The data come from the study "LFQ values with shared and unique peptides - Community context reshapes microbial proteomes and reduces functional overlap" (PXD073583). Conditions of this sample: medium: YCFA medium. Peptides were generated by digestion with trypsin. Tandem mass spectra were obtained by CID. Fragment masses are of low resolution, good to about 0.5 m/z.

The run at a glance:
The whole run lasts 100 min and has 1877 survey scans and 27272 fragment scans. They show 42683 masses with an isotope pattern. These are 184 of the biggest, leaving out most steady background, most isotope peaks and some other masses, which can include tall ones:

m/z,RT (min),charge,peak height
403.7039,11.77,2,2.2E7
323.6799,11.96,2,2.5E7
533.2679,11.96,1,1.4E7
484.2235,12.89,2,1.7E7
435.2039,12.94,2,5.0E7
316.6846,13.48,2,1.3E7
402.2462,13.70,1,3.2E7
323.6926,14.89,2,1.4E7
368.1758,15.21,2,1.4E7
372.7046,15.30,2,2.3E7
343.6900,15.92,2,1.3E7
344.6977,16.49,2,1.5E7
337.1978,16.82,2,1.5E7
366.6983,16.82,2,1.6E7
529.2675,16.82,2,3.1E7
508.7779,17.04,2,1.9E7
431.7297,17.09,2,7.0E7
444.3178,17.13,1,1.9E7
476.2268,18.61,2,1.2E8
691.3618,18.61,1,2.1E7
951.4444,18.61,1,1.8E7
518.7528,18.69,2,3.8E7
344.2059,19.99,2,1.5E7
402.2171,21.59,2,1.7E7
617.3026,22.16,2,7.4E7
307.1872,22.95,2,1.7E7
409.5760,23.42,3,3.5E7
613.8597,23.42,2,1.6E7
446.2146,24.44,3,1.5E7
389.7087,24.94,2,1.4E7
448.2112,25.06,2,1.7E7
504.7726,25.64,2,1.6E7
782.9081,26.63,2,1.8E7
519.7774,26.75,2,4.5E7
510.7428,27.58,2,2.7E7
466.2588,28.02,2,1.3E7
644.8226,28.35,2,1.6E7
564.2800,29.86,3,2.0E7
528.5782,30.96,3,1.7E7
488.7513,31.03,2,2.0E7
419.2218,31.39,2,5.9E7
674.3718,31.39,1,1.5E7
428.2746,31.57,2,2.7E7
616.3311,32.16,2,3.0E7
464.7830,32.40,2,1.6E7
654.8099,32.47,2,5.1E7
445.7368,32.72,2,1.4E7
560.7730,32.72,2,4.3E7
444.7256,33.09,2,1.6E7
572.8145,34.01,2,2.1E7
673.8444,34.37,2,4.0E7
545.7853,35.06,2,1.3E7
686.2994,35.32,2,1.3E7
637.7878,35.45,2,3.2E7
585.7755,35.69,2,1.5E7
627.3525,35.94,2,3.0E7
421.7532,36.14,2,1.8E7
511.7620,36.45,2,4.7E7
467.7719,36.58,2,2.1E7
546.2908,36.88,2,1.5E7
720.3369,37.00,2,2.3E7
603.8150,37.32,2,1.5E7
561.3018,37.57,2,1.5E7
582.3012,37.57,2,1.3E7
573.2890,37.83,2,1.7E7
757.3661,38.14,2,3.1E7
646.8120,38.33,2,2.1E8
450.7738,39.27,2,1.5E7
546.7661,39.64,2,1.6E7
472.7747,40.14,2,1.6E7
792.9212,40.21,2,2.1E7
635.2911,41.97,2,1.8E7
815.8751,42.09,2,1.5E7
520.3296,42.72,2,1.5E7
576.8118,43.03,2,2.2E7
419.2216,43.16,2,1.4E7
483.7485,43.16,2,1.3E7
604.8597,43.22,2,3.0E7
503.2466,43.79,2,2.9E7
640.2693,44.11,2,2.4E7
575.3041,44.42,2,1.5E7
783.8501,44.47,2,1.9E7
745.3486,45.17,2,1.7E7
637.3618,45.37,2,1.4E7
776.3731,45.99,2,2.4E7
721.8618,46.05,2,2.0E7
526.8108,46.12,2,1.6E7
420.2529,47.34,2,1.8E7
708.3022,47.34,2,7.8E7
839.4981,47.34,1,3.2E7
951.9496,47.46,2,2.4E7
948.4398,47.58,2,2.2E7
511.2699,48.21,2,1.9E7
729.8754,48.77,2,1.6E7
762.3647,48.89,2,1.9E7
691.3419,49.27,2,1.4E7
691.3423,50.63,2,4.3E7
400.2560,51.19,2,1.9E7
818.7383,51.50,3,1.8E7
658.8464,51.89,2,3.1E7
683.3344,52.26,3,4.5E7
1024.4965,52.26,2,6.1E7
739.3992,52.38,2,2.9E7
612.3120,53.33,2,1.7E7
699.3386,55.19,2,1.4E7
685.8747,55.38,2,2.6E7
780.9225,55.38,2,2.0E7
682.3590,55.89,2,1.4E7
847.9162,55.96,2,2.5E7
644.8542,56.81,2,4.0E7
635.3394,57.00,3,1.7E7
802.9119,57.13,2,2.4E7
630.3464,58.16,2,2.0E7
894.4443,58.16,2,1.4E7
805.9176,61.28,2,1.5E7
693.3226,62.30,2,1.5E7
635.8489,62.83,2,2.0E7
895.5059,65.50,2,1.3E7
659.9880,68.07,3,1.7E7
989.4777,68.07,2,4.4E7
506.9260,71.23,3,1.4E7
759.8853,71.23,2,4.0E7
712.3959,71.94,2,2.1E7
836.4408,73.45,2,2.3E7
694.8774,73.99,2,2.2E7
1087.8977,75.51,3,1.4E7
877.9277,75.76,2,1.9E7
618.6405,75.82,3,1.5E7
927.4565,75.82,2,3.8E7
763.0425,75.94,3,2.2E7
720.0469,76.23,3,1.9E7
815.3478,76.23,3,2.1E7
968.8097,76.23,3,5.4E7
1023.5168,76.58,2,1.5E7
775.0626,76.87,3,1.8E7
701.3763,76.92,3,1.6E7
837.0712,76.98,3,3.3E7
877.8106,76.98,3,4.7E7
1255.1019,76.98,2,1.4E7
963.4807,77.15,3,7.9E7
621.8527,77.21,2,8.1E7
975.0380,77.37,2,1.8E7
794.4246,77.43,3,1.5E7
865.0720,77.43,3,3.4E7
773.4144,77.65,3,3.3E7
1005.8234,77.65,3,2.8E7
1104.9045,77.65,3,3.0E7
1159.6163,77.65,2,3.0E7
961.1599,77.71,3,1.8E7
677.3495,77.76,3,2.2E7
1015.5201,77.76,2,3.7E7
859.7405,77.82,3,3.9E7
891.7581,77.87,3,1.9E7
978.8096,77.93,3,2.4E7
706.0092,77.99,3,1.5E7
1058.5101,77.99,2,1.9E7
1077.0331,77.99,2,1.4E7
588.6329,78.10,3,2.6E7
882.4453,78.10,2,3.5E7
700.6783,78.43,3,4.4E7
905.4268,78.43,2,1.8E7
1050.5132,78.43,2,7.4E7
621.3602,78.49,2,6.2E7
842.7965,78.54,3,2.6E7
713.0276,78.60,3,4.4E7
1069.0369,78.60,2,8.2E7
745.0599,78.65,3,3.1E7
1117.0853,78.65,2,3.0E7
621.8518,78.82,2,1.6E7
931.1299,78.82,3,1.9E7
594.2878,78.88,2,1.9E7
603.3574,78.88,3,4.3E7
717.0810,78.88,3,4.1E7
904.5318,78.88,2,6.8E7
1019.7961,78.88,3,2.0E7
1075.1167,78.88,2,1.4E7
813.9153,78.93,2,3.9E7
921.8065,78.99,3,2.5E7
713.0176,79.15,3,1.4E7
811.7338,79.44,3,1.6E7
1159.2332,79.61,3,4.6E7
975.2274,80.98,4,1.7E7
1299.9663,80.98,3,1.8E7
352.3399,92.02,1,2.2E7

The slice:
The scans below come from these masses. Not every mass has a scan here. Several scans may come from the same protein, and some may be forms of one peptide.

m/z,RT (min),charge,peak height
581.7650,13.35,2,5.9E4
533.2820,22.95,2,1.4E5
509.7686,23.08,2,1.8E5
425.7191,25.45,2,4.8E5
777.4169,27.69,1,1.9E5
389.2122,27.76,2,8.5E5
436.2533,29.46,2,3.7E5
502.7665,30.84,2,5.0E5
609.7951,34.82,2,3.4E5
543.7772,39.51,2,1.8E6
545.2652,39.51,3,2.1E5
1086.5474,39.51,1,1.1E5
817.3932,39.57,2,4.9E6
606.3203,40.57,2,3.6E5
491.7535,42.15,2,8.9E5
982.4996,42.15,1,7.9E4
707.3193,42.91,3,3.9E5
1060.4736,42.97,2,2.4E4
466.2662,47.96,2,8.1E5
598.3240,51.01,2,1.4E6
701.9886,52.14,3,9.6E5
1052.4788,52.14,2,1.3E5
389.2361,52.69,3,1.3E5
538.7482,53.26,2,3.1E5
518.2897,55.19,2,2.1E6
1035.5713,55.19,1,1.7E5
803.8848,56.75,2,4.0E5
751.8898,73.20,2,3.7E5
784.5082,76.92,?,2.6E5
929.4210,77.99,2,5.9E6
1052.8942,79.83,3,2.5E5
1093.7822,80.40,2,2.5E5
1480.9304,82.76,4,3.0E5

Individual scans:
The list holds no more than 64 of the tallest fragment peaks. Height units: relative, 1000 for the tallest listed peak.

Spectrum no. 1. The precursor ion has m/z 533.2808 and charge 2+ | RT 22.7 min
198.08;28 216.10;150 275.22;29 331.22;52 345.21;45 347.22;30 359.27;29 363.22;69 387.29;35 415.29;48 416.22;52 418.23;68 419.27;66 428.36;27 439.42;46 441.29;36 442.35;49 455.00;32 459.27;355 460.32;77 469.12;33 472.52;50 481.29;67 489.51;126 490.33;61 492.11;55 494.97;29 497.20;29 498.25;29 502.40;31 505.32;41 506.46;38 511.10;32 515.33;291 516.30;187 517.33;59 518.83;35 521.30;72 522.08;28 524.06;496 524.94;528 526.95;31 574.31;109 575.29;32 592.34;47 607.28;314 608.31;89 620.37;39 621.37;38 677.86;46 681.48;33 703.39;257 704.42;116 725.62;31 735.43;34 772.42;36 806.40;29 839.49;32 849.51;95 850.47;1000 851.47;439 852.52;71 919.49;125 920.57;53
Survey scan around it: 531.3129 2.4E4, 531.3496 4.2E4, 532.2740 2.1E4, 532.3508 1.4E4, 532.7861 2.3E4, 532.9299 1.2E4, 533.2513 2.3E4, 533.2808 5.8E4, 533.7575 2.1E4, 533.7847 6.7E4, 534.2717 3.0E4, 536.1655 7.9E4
Rank 1: SKFEDQALK
Conf.: very high, 99%
Ions assigned: y7+ (850.47); parent-H2O++ (524.06); y7+ M+1 (851.47); y4+ (459.27); b5+ (607.28); y6+ (703.39); b2+ (216.10); b8+ (919.49); y6+ M+1 (704.42); y5+ (574.31); b5+ M+1 (608.31); y4+ M+1 (460.32); b3+ (363.22); b8+ M+1 (920.57); y3+ (331.22); y4-NH3+ (442.35); b3-H2O+ (345.21); y4-H2O+ (441.29); b6+ (735.43); y5+ M+1 (575.29); b7+ (806.40); b2-H2O+ (198.08)

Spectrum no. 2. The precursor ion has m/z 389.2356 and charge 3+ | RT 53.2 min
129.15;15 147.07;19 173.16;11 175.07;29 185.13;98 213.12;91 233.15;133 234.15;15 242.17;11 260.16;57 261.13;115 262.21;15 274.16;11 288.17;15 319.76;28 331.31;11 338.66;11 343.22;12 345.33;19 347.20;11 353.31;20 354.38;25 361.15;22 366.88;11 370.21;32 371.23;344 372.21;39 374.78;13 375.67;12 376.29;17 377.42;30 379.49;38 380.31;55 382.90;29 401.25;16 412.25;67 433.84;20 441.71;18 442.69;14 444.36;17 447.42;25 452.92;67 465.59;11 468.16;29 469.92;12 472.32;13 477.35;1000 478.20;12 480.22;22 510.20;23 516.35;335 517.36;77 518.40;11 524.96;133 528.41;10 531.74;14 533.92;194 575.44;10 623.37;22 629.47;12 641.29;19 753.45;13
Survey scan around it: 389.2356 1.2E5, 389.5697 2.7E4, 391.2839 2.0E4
Rank 1: VLSLDLIGHAK
Conf.: very high, 99%
Ions assigned: y9++ (477.35); y10++ (533.92); y10-H2O++ (524.96); a2+ (185.13); b2+ (213.12); y4+ (412.25); y7++ (377.42); y6++ (319.76); b6-H2O+ (623.37)

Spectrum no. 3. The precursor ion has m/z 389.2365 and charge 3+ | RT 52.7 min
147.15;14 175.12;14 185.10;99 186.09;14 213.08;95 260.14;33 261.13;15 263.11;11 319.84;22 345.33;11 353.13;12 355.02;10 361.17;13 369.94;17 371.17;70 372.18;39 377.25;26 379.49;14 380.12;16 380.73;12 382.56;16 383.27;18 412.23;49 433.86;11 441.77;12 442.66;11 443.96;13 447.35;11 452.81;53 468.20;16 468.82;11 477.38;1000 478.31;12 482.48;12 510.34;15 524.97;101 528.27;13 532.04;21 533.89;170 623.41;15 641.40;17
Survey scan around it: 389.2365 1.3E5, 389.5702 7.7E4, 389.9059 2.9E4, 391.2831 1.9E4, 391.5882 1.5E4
Same precursor as scan 2 and at about the same time. Recurring here: scan 2's b2+, y4+, y6++, y7++, y9++ and y10++.
Rank 1: VLSLDLIGHAK
Conf.: very high, 99%
Ions assigned: y9++ (477.38); y10++ (533.89); y10-H2O++ (524.97); a2+ (185.10); b2+ (213.08); y4+ (412.23); y7++ (377.25); y6++ (319.84)

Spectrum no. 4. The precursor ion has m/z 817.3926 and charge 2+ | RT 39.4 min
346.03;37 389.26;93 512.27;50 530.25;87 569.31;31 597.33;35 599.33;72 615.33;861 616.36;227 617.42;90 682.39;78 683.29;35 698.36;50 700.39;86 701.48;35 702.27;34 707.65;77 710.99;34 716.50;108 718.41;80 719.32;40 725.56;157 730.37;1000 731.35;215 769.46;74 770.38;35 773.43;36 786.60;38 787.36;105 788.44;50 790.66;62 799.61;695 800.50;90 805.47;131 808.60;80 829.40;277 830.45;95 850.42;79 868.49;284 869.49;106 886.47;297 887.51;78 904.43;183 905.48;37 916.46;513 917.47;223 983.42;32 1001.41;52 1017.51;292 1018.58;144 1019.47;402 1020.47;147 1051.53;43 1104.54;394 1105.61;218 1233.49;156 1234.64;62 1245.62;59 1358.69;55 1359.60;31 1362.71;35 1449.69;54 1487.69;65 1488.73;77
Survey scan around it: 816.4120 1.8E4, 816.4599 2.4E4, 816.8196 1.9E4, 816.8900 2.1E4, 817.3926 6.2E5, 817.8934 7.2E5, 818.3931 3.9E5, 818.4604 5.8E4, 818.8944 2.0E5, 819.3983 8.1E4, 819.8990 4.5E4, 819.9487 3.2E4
Rank 1: ALSEESTSVDPELEK
Conf.: very high, 99%
Ions assigned: y6+ (730.37); y5+ (615.33); y8+ (916.46); b10+ (1019.47); y10+ (1104.54); b9-H2O+ (886.47); y9+ (1017.51); y7+ (829.40); y5+ M+1 (616.36); y8+ M+1 (917.47); y10+ M+1 (1105.61); y6+ M+1 (731.35); b9+ (904.43); y13++ (725.56); y11+ (1233.49); b10+ M+1 (1020.47); y9+ M+1 (1018.58); b8+ (805.47); y13-H2O++ (716.50); b8-H2O+ (787.36); y7+ M+1 (830.45); y3+ (389.26); b5+ (530.25); b7-H2O+ (700.39); b7+ (718.41); parent-H2O++ (808.60); b9-H2O+ M+1 (887.51); b6-H2O+ (599.33); b14+ (1487.69); y11+ M+1 (1234.64); b12+ (1245.62); b13+ (1358.69); y13+ (1449.69); b10-H2O+ (1001.41); b8-H2O+ M+1 (788.44); b5-H2O+ (512.27); b7+ M+1 (719.32); b9+ M+1 (905.48); y5-H2O+ (597.33); b7-H2O+ M+1 (701.48); y12+ (1362.71); b13+ M+1 (1359.60)

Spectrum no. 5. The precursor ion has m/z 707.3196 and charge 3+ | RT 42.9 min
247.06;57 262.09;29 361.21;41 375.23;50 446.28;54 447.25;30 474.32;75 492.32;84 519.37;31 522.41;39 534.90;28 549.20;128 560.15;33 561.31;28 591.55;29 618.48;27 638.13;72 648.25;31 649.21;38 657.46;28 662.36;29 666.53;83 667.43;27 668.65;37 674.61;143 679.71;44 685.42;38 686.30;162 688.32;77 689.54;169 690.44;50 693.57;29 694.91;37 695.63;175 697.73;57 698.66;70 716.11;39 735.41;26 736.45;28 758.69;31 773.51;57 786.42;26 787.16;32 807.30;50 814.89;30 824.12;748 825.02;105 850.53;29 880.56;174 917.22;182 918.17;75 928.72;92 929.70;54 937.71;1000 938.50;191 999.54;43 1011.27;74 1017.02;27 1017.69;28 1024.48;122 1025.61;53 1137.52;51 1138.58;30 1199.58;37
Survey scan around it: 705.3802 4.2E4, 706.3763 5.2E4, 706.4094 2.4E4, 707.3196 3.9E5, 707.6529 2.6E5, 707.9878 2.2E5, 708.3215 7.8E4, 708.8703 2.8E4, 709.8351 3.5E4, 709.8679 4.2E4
Rank 1: VM(ox)NITDVGHLSSDADTGEDK
Conf.: very high, 99%
Ions assigned: y18++ (937.71); y16++ (824.12); y17++ (880.56); y19+++ (674.61); y5+ or b10++ (549.20); y10+ (1024.48); y18-H2O++ (928.72); b9++ (492.32); y13++ (666.53); b4+ (474.32); y15++ (773.51); b2+ (247.06); y10+ M+1 (1025.61); y11+ (1137.52); b3+ (361.21); y14++ (716.11); y11+ M+1 (1138.58); y2+ (262.09); y8+ (850.53); b13++ (693.57); y7+ (735.41); b15++ (786.42)

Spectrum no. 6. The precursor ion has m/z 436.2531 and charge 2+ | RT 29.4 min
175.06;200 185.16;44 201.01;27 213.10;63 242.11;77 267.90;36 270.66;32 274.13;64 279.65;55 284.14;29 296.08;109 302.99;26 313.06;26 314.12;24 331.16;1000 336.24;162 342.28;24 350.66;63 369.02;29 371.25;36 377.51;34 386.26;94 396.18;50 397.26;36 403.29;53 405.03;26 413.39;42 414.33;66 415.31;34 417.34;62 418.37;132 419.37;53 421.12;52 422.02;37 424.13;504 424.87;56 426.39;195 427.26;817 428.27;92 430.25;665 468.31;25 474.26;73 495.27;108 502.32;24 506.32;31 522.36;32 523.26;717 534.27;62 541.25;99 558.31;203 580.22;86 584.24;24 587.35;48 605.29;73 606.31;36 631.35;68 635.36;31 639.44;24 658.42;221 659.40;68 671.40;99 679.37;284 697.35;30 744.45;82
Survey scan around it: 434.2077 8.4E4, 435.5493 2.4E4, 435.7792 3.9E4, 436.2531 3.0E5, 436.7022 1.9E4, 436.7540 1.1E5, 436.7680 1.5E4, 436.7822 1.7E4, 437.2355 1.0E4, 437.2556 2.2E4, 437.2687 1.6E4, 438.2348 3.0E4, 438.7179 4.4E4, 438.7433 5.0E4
Rank 1: EALQVGVR
Conf.: high, 95%
Ions assigned: y3+ (331.16); parent-H2O++ (427.26); b5-H2O+ (523.26); y4+ (430.25); b4-H2O+ (424.13); b7-H2O+ (679.37); y5+ (558.31); y1+ (175.06); y6++ (336.24); b3-H2O+ (296.08); y6+ (671.40); b5+ (541.25); b6-H2O+ (580.22); y2+ (274.13); b7+ (697.35); b2+ (201.01)

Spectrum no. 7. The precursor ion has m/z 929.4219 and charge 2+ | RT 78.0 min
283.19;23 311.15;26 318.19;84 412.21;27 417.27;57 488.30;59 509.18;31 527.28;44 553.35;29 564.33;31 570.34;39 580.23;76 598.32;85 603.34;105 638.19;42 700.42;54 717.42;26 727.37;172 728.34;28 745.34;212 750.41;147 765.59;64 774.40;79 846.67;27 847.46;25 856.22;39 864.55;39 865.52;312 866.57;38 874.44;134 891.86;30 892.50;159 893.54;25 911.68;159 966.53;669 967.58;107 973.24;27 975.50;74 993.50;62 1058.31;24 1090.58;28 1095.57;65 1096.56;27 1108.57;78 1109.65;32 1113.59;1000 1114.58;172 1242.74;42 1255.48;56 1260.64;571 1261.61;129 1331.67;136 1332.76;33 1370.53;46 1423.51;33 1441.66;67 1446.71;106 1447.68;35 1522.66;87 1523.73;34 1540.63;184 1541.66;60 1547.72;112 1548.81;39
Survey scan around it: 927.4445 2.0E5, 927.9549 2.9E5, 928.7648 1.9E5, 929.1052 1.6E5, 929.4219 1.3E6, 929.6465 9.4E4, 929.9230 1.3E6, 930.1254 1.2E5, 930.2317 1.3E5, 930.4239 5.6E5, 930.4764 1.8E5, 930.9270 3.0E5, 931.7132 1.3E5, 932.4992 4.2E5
Rank 1: FYTDAFFTDFDAVGNK
Conf.: very high, 99%
Ions assigned: y10+ (1113.59); y9+ (966.53); y11+ (1260.64); y8+ (865.52); b6+ (745.34); b13+ (1540.63); y10+ M+1 (1114.58); b6-H2O+ (727.37); b7+ (892.50); y7+ (750.41); y12+ (1331.67); b7-H2O+ (874.44); y11+ M+1 (1261.61); y14+ (1547.72); y9+ M+1 (967.58); y13+ (1446.71); y6+ (603.34); b13-H2O+ (1522.66); b5+ (598.32); y3+ (318.19); y14++ (774.40); b9+ (1108.57); b5-H2O+ (580.23); b8-H2O+ (975.50); b12+ (1441.66); y10-H2O+ (1095.57); b8+ (993.50); b13+ M+1 (1541.66); y5+ (488.30); y4+ (417.27); b10+ (1255.48); b11+ (1370.53); b4+ (527.28); y11-H2O+ (1242.74); a5+ (570.34); a7+ (864.55); y14+ M+1 (1548.81); y8+ M+1 (866.57); y13+ M+1 (1447.68); b13-H2O+ M+1 (1523.73); y12+ M+1 (1332.76); b9+ M+1 (1109.65); b4-H2O+ (509.18); b9-H2O+ (1090.58); b3+ (412.21); b2+ (311.15); a6+ (717.42); b7+ M+1 (893.54); a2+ (283.19)

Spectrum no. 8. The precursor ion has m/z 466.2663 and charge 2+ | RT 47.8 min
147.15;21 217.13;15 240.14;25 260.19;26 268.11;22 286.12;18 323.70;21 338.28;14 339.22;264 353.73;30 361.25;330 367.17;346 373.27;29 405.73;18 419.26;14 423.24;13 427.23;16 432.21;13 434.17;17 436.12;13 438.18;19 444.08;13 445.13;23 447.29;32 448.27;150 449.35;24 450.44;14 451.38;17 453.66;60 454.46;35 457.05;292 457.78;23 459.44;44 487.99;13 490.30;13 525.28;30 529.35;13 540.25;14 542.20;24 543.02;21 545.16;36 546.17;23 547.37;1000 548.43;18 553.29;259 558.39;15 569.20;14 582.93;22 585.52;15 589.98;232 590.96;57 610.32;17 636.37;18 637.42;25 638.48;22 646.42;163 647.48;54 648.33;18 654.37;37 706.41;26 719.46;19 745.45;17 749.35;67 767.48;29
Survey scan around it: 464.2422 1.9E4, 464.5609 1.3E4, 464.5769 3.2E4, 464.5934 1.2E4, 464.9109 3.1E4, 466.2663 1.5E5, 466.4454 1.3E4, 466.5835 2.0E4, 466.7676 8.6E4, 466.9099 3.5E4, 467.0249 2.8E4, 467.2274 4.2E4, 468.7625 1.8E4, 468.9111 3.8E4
Rank 1: EGVVWTIK
Conf.: very high, 99%
Ions assigned: y4+ (547.37); b4-H2O+ (367.17); y3+ (361.25); parent-H2O++ (457.05); b5-H2O+ (553.29); y5+ (646.42); y5+ M+1 (647.48); b6-H2O+ (654.37); y6++ (373.27); b7-H2O+ (767.48); y2+ (260.19); b3-H2O+ (268.11); y5++ (323.70); y1+ (147.15); y4+ M+1 (548.43)

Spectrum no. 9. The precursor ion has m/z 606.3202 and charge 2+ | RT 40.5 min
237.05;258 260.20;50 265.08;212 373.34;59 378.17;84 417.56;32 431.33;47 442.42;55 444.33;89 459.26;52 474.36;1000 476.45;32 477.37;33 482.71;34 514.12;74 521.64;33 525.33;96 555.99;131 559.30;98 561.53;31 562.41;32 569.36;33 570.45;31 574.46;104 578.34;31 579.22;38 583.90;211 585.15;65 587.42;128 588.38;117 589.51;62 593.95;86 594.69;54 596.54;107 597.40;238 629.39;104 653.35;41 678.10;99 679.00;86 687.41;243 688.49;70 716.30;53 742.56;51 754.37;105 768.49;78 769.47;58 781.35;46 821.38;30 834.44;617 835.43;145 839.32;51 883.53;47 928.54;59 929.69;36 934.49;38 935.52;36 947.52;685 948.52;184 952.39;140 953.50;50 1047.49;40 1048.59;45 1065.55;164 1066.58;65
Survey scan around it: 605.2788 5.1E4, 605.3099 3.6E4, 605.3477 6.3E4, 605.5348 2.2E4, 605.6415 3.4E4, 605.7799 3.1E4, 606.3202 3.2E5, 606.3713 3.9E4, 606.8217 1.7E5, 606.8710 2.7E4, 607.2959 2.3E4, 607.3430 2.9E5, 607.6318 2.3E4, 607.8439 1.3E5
Rank 1: TYIM(ox)QDALIK
Conf.: very high, 99%
Ions assigned: y8++ (474.36); y8+ (947.52); y7+ (834.44); a2+ (237.05); y6+ (687.41); parent-H2O++ (597.40); b2+ (265.08); y8+ M+1 (948.52); b9+ (1065.55); y7+ M+1 (835.43); b8+ (952.39); y9++ (555.99); y5+ (559.30); b4+ (525.33); y4+ (444.33); b3+ (378.17); y6+ M+1 (688.49); b9+ M+1 (1066.58); y3+ (373.34); b7+ (839.32); b8+ M+1 (953.50); y2+ (260.20); b9-NH3+ (1048.59); b5+ (653.35); b9-H2O+ (1047.49); b8-H2O+ (934.49); b7-H2O+ (821.38)

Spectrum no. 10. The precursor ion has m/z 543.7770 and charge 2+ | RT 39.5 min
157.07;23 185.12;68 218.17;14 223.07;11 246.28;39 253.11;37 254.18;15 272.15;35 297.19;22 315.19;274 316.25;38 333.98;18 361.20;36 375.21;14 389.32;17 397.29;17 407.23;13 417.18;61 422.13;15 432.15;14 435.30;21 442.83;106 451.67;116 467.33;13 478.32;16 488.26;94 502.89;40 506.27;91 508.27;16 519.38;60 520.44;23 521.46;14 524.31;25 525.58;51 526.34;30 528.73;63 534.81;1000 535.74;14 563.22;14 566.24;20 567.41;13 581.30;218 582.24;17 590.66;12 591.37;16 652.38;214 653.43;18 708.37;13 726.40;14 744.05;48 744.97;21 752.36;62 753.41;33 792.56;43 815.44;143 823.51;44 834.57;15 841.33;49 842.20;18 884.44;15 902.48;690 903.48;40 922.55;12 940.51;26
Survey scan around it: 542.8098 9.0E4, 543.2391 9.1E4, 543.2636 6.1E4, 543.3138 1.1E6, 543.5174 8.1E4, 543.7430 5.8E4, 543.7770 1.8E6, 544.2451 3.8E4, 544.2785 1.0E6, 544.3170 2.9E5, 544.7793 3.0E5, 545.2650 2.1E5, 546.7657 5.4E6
Rank 1: ALSYAGYDVK
Conf.: very high, 99%
Ions assigned: parent-H2O++ (534.81); y8+ (902.48); y5+ (581.30); y6+ (652.38); y7+ (815.44); y8++ (451.67); y8-H2O++ (442.83); b5-H2O+ (488.26); b5+ (506.27); b2+ (185.12); b4-H2O+ (417.18); b8+ (841.33); b8-H2O+ (823.51); y8+ M+1 (903.48); y2+ (246.28); y3+ (361.20); b3+ (272.15); b9+ (940.51); y4+ (524.31); a2+ (157.07); b4+ (435.30); y6+ M+1 (653.43); b8+ M+1 (842.20); y5+ M+1 (582.24)

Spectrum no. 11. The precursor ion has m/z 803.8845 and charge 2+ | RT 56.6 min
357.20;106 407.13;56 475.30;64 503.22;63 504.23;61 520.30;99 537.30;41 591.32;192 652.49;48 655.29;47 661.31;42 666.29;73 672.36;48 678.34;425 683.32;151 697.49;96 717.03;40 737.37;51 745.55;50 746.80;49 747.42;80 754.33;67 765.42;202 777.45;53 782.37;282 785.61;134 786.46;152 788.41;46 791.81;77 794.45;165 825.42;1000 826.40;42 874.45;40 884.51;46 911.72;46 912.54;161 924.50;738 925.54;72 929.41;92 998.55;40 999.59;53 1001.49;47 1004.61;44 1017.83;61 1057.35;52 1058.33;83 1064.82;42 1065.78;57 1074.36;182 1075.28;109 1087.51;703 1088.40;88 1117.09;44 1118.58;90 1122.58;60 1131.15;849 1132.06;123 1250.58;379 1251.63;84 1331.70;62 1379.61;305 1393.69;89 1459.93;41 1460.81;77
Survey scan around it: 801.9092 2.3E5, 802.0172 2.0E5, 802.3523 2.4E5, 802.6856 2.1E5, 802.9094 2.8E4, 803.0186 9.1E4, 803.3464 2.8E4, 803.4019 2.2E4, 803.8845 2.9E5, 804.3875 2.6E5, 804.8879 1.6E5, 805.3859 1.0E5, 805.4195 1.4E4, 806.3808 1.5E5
Rank 1: LNEYYVFSSEVEK
Conf.: very high, 99%
Ions assigned: y7+ (825.42); y8+ (924.50); y9+ (1087.51); y6+ (678.34); y10+ (1250.58); y11+ (1379.61); b6+ (782.37); b6-NH3+ (765.42); y5+ (591.32); b5+ (683.32); b3+ (357.20); b4+ (520.30); b7+ (929.41); y9+ M+1 (1088.40); y10+ M+1 (1251.63); y12++ (747.42); b12+ (1460.81); b5-NH3+ (666.29); y8+ M+1 (925.54); b4-NH3+ (503.22); b11+ (1331.70); b8-NH3+ (999.59); a5+ (655.29); y6-NH3+ (661.31); y7+ M+1 (826.40); b8-H2O+ (998.55)

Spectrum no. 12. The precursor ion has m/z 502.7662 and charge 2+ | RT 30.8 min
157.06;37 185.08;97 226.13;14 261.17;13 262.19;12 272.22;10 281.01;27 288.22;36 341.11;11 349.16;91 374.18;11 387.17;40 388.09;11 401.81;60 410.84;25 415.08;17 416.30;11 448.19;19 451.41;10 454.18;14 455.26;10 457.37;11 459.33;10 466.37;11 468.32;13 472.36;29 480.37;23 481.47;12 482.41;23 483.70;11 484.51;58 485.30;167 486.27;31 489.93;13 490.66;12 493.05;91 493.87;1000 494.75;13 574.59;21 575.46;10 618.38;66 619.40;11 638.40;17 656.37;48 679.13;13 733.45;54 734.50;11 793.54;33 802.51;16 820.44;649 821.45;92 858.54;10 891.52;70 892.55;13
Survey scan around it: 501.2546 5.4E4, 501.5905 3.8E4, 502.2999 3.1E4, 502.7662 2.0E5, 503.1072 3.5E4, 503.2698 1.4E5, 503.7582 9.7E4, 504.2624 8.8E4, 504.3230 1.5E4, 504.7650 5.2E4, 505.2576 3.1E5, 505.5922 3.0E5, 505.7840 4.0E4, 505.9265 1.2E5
Rank 1: LASDLGVSDK
Conf.: very high, 99%
Ions assigned: parent-H2O++ (493.87); y8+ (820.44); b2+ (185.08); y8+ M+1 (821.45); y3+ (349.16); y9+ (891.52); y6+ (618.38); y8-H2O++ (401.81); y7+ (733.45); b7+ (656.37); b4+ (387.17); a2+ (157.06); a5+ (472.36); y8++ (410.84); b5-H2O+ (482.41); y9+ M+1 (892.55); y7+ M+1 (734.50); y6+ M+1 (619.40); b4+ M+1 (388.09)

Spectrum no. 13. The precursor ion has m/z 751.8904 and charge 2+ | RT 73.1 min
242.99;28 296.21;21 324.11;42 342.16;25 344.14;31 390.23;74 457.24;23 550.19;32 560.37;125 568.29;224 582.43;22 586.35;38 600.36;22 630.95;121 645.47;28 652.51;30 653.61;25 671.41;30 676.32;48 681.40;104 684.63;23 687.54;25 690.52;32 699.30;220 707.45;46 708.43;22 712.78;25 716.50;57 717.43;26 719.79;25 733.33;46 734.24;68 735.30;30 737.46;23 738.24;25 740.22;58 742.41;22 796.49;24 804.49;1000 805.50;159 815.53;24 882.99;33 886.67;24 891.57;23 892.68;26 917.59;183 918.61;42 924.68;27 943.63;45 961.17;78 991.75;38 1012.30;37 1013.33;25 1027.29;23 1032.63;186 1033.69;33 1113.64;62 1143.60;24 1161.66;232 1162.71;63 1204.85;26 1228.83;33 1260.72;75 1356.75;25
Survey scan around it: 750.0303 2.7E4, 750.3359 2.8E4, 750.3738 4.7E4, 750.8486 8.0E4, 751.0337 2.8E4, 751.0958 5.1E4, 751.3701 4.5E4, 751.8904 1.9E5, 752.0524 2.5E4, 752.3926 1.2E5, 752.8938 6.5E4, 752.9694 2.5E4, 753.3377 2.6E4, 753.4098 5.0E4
Rank 1: ELVEDLPFGLDQK
Conf.: very high, 99%
Ions assigned: y7+ (804.49); y10+ (1161.66); b5-H2O+ (568.29); b6+ (699.30); y9+ (1032.63); y8+ (917.59); y7+ M+1 (805.50); y5+ (560.37); y11++ (630.95); b6-H2O+ (681.40); y11+ (1260.72); y3+ (390.23); y10+ M+1 (1162.71); b10+ (1113.64); y6+ (707.45); b8+ (943.63); y8+ M+1 (918.61); b5+ (586.35); y9+ M+1 (1033.69); a6+ (671.41); y12++ (687.54); y10-H2O+ (1143.60); b7+ (796.49); y6+ M+1 (708.43)

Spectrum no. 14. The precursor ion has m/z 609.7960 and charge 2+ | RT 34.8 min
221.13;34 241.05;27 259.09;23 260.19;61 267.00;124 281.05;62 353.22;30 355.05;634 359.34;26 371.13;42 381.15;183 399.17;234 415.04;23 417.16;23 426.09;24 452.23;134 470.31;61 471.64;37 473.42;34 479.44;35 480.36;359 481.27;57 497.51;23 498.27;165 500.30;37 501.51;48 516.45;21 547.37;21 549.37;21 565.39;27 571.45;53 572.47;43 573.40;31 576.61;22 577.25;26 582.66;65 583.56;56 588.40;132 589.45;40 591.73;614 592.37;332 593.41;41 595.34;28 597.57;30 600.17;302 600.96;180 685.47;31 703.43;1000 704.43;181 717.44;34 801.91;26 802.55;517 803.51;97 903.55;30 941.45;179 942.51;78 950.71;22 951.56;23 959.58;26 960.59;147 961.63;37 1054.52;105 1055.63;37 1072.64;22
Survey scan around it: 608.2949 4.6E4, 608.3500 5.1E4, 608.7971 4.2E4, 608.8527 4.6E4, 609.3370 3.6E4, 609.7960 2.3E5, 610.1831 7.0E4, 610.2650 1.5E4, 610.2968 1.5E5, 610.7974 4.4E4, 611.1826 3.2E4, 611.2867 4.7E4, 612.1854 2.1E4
Rank 1: EEGTVDDNVLK
Conf.: very high, 99%
Ions assigned: y6+ (703.43); y7+ (802.55); b4-H2O+ (399.17); y6+ M+1 (704.43); b9-H2O+ (941.45); b5-H2O+ (498.27); y9+ (960.59); y8++ (452.23); y5+ (588.40); b10-H2O+ (1054.52); y7+ M+1 (803.51); y2+ (260.19); y5-NH3+ (571.45); y5+ M+1 (589.45); y9+ M+1 (961.63); y4+ (473.42); y6-H2O+ (685.47); y8+ (903.55); b2-H2O+ (241.05); y3+ (359.34); b9+ (959.58); b2+ (259.09); b4+ (417.16)

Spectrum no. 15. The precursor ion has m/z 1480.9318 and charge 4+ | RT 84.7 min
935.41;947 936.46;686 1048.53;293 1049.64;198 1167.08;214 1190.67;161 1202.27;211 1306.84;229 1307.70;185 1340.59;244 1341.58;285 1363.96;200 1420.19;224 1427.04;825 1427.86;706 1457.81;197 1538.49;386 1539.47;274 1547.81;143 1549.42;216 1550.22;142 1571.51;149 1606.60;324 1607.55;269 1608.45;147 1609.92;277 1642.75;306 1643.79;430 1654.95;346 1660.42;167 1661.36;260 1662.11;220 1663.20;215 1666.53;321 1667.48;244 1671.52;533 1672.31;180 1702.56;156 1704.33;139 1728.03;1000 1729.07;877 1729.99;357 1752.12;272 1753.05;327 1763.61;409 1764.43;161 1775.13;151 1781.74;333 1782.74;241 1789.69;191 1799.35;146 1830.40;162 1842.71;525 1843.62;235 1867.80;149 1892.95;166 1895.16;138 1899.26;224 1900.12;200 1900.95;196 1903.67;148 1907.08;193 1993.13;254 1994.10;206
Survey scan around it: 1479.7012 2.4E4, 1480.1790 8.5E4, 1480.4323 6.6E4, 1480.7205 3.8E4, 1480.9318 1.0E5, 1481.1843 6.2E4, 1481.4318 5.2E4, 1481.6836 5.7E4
Rank 1: unidentified

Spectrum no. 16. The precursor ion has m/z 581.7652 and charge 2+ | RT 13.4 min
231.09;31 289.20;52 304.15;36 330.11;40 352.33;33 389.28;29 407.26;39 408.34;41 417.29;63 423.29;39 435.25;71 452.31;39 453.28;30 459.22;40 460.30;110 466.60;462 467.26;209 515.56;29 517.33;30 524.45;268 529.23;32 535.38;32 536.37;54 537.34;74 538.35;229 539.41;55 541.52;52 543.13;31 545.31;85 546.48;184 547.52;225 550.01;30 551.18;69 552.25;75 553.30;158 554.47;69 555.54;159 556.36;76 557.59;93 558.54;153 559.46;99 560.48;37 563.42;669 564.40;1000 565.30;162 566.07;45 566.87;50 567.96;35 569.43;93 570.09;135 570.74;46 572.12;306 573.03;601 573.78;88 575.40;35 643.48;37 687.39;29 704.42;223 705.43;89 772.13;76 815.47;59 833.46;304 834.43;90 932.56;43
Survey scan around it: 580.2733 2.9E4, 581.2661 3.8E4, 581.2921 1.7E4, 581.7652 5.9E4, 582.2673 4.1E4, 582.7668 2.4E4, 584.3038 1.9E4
Rank 1: DDVEEDANKK
Conf.: high, 95%
Ions assigned: parent-H2O++ (573.03); y8++ (466.60); y7+ (833.46); y9++ (524.45); y6+ (704.42); y4+ (460.30); y7+ M+1 (834.43); y6+ M+1 (705.43); y7-H2O+ (815.47); y8+ (932.56); b4+ (459.22); b3+ (330.11); y5+ (575.40); b2+ (231.09); y6-NH3+ (687.39); y3+ (389.28)

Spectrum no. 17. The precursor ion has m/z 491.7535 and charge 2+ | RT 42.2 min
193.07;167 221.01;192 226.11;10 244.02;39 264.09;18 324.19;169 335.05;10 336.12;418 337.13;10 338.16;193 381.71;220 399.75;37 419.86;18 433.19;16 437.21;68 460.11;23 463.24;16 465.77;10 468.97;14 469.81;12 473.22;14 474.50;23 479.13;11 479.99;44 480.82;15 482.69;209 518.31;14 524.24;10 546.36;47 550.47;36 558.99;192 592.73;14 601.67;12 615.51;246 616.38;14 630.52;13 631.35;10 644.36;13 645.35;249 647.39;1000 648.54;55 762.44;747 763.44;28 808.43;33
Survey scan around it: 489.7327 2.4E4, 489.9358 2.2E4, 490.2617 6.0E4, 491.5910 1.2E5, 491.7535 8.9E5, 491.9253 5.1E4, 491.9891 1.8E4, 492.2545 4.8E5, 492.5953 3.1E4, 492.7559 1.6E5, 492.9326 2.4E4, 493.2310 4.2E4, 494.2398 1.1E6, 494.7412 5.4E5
Rank 1: GYDPLVYR
Conf.: very high, 98%
Ions assigned: y5+ (647.39); y6+ (762.44); b3+ (336.12); b6+ (645.35); y6++ (381.71); parent-H2O++ (482.69); y2+ (338.16); b2+ (221.01); y5++ (324.19); a2+ (193.07); y3+ (437.21); y5+ M+1 (648.54); b5+ (546.36); y4+ (550.47); b7+ (808.43); y6+ M+1 (763.44)

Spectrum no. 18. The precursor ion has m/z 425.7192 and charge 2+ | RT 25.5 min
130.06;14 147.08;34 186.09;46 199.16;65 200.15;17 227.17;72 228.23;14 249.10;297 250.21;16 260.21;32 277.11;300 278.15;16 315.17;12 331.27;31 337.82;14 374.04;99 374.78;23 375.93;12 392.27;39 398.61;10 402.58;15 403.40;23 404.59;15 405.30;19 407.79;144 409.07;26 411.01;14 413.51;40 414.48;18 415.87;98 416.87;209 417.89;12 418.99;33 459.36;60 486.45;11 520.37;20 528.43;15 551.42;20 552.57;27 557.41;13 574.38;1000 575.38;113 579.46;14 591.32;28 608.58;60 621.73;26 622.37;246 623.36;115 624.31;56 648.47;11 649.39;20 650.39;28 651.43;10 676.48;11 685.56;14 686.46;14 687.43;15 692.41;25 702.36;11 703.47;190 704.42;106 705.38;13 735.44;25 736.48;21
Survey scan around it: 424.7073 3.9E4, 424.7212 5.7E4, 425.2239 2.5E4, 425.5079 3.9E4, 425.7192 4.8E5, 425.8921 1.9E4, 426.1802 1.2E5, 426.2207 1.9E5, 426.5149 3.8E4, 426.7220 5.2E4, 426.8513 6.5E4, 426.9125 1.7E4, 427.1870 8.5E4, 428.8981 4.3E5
Compared with scan 1, this peptide measures about 215.12 Da lighter. Shared peaks include scan 1's y3+, y4+, y5+ and y6+. Moved by the same mass: that scan's b5+ to 392.27 (b3+ here), b7+ to 591.32 (b5+ here), b8+ to 704.42 (b6+ here).
Rank 1: FEDQALK
Conf.: high, 95%
Ions assigned: y5+ (574.38); b2+ (277.11); a2+ (249.10); parent-H2O++ (416.87); y6+ (703.47); y5+ M+1 (575.38); b6+ (704.42); b3-H2O+ (374.04); y4+ (459.36); b3+ (392.27); y1+ (147.08); y2+ (260.21); y3+ (331.27); b5+ (591.32); b6+ M+1 (705.38)

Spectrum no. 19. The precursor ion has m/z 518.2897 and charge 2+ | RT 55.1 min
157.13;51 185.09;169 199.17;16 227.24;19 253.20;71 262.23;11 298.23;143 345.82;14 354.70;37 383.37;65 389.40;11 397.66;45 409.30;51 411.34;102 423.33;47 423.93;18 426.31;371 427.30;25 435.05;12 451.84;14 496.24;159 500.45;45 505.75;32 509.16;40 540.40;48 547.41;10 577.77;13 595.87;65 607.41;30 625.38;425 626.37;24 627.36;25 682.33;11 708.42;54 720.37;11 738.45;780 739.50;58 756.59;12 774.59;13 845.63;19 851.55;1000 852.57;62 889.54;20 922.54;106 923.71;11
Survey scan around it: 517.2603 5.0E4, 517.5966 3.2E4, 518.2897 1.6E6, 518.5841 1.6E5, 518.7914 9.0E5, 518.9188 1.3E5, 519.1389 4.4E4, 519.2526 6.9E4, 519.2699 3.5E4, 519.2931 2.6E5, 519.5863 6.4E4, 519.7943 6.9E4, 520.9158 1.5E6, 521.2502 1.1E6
Rank 1: LAIIESFDK
Conf.: very high, 99%
Ions assigned: y7+ (851.55); y6+ (738.45); y5+ (625.38); y7++ (426.31); b2+ (185.09); y4+ (496.24); b3+ (298.23); y8+ (922.54); b4+ (411.34); a4+ (383.37); y7+ M+1 (852.57); y6+ M+1 (739.50); y3+ (409.30); a2+ (157.13); b5+ (540.40); y5-H2O+ (607.41); b6+ (627.36); y5+ M+1 (626.37); b8+ (889.54); y2+ (262.23); y8+ M+1 (923.71)

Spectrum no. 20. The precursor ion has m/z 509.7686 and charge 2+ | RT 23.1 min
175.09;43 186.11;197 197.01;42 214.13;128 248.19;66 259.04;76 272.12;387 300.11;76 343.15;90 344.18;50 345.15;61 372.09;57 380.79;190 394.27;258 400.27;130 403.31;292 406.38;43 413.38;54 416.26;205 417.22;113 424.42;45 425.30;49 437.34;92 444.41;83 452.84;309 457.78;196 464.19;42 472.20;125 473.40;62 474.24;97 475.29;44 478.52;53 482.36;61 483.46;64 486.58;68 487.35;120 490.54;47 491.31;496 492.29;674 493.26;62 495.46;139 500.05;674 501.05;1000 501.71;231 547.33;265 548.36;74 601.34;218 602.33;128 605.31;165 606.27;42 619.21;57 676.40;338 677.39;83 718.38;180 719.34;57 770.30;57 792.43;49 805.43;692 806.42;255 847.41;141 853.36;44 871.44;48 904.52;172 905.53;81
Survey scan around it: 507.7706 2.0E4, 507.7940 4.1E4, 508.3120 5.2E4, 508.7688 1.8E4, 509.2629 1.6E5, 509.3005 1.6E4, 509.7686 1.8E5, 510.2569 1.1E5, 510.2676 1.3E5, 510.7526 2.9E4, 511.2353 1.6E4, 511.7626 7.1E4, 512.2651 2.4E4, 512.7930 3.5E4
Rank 1: NVEEFKPR
Conf.: very high, 98%
Ions assigned: parent-H2O++ (501.05); y6+ (805.43); y2+ (272.12); y5+ (676.40); y7++ (452.84); y6++ (403.31); y4+ (547.33); y6+ M+1 (806.42); b5-H2O+ (601.34); a2+ (186.11); y7+ (904.52); y3+ (400.27); b2+ (214.13); b4+ (472.20); b3+ (343.15); y5+ M+1 (677.39); y7+ M+1 (905.53); y4+ M+1 (548.36); b5+ (619.21); y1+ (175.09); b2-NH3+ (197.01)

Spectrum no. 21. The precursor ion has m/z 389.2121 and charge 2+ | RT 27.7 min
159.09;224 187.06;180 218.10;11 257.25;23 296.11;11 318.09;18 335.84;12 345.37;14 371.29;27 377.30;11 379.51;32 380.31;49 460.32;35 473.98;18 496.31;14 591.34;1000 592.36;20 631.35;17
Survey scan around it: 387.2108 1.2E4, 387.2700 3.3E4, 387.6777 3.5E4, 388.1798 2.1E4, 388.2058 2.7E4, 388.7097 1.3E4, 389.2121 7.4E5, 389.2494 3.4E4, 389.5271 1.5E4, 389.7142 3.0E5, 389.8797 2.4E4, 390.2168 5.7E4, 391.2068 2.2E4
Rank 1: SVMEIAK
Conf.: high, 90%
Ions assigned: y5+ (591.34); a2+ (159.09); b2+ (187.06); parent-H2O++ (380.31); y4+ (460.32); y5+ M+1 (592.36); b6+ (631.35); y2+ (218.10)

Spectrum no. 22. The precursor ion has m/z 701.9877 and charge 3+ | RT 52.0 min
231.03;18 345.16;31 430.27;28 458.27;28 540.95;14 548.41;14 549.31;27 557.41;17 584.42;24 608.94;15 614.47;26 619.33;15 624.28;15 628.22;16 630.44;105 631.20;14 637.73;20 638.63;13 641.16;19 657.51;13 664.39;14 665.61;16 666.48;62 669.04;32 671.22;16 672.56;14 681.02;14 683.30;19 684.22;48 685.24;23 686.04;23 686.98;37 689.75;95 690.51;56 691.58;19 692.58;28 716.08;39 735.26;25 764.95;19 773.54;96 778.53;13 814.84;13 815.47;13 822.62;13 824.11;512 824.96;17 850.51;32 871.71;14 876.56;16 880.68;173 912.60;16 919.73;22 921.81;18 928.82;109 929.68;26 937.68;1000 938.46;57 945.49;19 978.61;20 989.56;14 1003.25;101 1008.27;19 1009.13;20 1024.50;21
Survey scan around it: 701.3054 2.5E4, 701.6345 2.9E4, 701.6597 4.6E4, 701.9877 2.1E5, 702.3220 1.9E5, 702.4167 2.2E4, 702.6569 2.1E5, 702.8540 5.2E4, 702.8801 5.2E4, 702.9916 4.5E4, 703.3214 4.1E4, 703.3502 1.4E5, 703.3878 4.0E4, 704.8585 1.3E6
Compared with scan 5, the neutral mass is about 16.00 Da lighter. The peaks in common include that scan's y7+, y8+, y10+, y13++, y14++, y16++, y17++ and y18++. Shifted by that mass: scan 5's b3+ to 345.16, b4+ to 458.27.
Rank 1: VMNITDVGHLSSDADTGEDK
Conf.: very high, 99%
Ions assigned: y18++ (937.68); y16++ (824.11); y17++ (880.68); y18-H2O++ or y18-NH3++ (928.82); y19++ (1003.25); y15++ or b7+ (773.54); y13++ (666.48); y14++ (716.08); y8+ (850.51); b3+ (345.16); b4+ (458.27); y5+ (549.31); y7+ (735.26); b11++ (584.42); y10+ (1024.50)

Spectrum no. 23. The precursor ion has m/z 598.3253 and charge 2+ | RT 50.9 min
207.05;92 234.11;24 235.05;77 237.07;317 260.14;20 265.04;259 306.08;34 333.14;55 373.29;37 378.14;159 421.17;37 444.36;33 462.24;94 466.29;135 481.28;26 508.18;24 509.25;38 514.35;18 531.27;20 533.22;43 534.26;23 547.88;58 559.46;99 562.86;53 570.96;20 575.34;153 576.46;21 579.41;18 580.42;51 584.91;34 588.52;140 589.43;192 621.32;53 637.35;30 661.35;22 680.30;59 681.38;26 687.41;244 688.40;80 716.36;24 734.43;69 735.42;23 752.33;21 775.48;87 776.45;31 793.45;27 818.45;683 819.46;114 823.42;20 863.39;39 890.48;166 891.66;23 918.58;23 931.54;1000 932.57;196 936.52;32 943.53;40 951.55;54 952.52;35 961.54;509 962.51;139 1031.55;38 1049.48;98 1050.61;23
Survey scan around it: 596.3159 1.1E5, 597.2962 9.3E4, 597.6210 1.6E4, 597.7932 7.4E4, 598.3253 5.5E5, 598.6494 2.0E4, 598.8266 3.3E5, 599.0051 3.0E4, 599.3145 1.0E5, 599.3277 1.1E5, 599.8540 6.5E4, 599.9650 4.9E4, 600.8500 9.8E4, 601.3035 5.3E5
Against scan 9, the neutral mass is about 15.99 Da lighter. The peaks in common include scan 9's b2+, b3+, y2+, y3+, y4+, y5+ and y6+. Shifted by that mass: scan 9's b4+ to 509.25, b5+ to 637.35, b7+ to 823.42, b8+ to 936.52, b9+ to 1049.48.
Rank 1: TYIMQDALIK
Conf.: very high, 99%
Ions assigned: y8+ (931.54); y7+ (818.45); a2+ (237.07); b2+ (265.04); y6+ (687.41); y8+ M+1 (932.57); parent-H2O++ (589.43); b3+ (378.14); y8++ (466.29); y7+ M+1 (819.46); y5+ (559.46); b9+ (1049.48); y6+ M+1 (688.40); b6-H2O+ (734.43); y9++ (547.88); b4+ (509.25); b9-H2O+ (1031.55); y3+ (373.29); y4+ (444.36); b8+ (936.52); b5+ (637.35); a4+ (481.28); b9+ M+1 (1050.61); b8-H2O+ (918.58); b6+ (752.33); y2+ (260.14); b7+ (823.42)

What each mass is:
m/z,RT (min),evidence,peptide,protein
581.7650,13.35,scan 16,DDVEEDANKK,cysS
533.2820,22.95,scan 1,SKFEDQALK,cysS
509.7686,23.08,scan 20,NVEEFKPR,cysS
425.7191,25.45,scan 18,FEDQALK,cysS
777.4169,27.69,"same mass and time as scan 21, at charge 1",SVMEIAK,cysS
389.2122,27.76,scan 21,SVMEIAK,cysS
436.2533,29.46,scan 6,EALQVGVR,cysS
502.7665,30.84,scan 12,LASDLGVSDK,Glycosyltransferase involved in cell wall bisynthesis (A0A1M5XV33)
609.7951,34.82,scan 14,EEGTVDDNVLK,cysS
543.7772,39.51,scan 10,ALSYAGYDVK,cysS
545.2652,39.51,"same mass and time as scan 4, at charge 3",ALSEESTSVDPELEK,cysS
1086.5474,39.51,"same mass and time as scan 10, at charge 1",ALSYAGYDVK,cysS
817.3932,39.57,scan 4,ALSEESTSVDPELEK,cysS
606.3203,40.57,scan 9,TYIM(ox)QDALIK,cysS
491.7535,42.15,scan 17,GYDPLVYR,cysS
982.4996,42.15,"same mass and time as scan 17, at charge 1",GYDPLVYR,cysS
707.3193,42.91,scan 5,VM(ox)NITDVGHLSSDADTGEDK,cysS
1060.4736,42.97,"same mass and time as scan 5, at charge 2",VM(ox)NITDVGHLSSDADTGEDK,cysS
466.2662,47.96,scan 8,EGVVWTIK,cysS
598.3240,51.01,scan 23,TYIMQDALIK,cysS
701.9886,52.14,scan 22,VMNITDVGHLSSDADTGEDK,cysS
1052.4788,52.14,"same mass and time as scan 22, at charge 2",VMNITDVGHLSSDADTGEDK,cysS
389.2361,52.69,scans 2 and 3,VLSLDLIGHAK,cysS
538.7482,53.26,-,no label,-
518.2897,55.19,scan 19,LAIIESFDK,cysS
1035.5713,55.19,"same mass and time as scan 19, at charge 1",LAIIESFDK,cysS
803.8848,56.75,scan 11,LNEYYVFSSEVEK,cysS
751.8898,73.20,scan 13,ELVEDLPFGLDQK,Glycosyltransferase involved in cell wall bisynthesis (A0A1M5XV33)
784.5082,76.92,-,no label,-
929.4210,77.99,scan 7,FYTDAFFTDFDAVGNK,cysS
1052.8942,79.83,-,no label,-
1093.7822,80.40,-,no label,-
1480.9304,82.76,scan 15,no label,-

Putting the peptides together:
- Scans 1, 2, 3, 4, 5, 6, 7, 8, 9, 10, 11, 14, 16, 17, 18, 19, 20, 21, 22 and 23: 17 peptides of Cysteine--tRNA ligase (cysS, A0A1M5ZLV3, Butyrivibrio fibrisolvens). These scans cover residues 14-21, 46-65, 67-86, 97-119, 161-191, 203-211, 302-309, 347-357, 394-428 and 468-475 of its 476 residues.
- Scans 12 and 13: 2 peptides of Glycosyltransferase involved in cell wall bisynthesis (SAMN02745229_01338, A0A1M5XV33, Butyrivibrio fibrisolvens). These scans cover residues 173-185 and 238-247 of its 400 residues.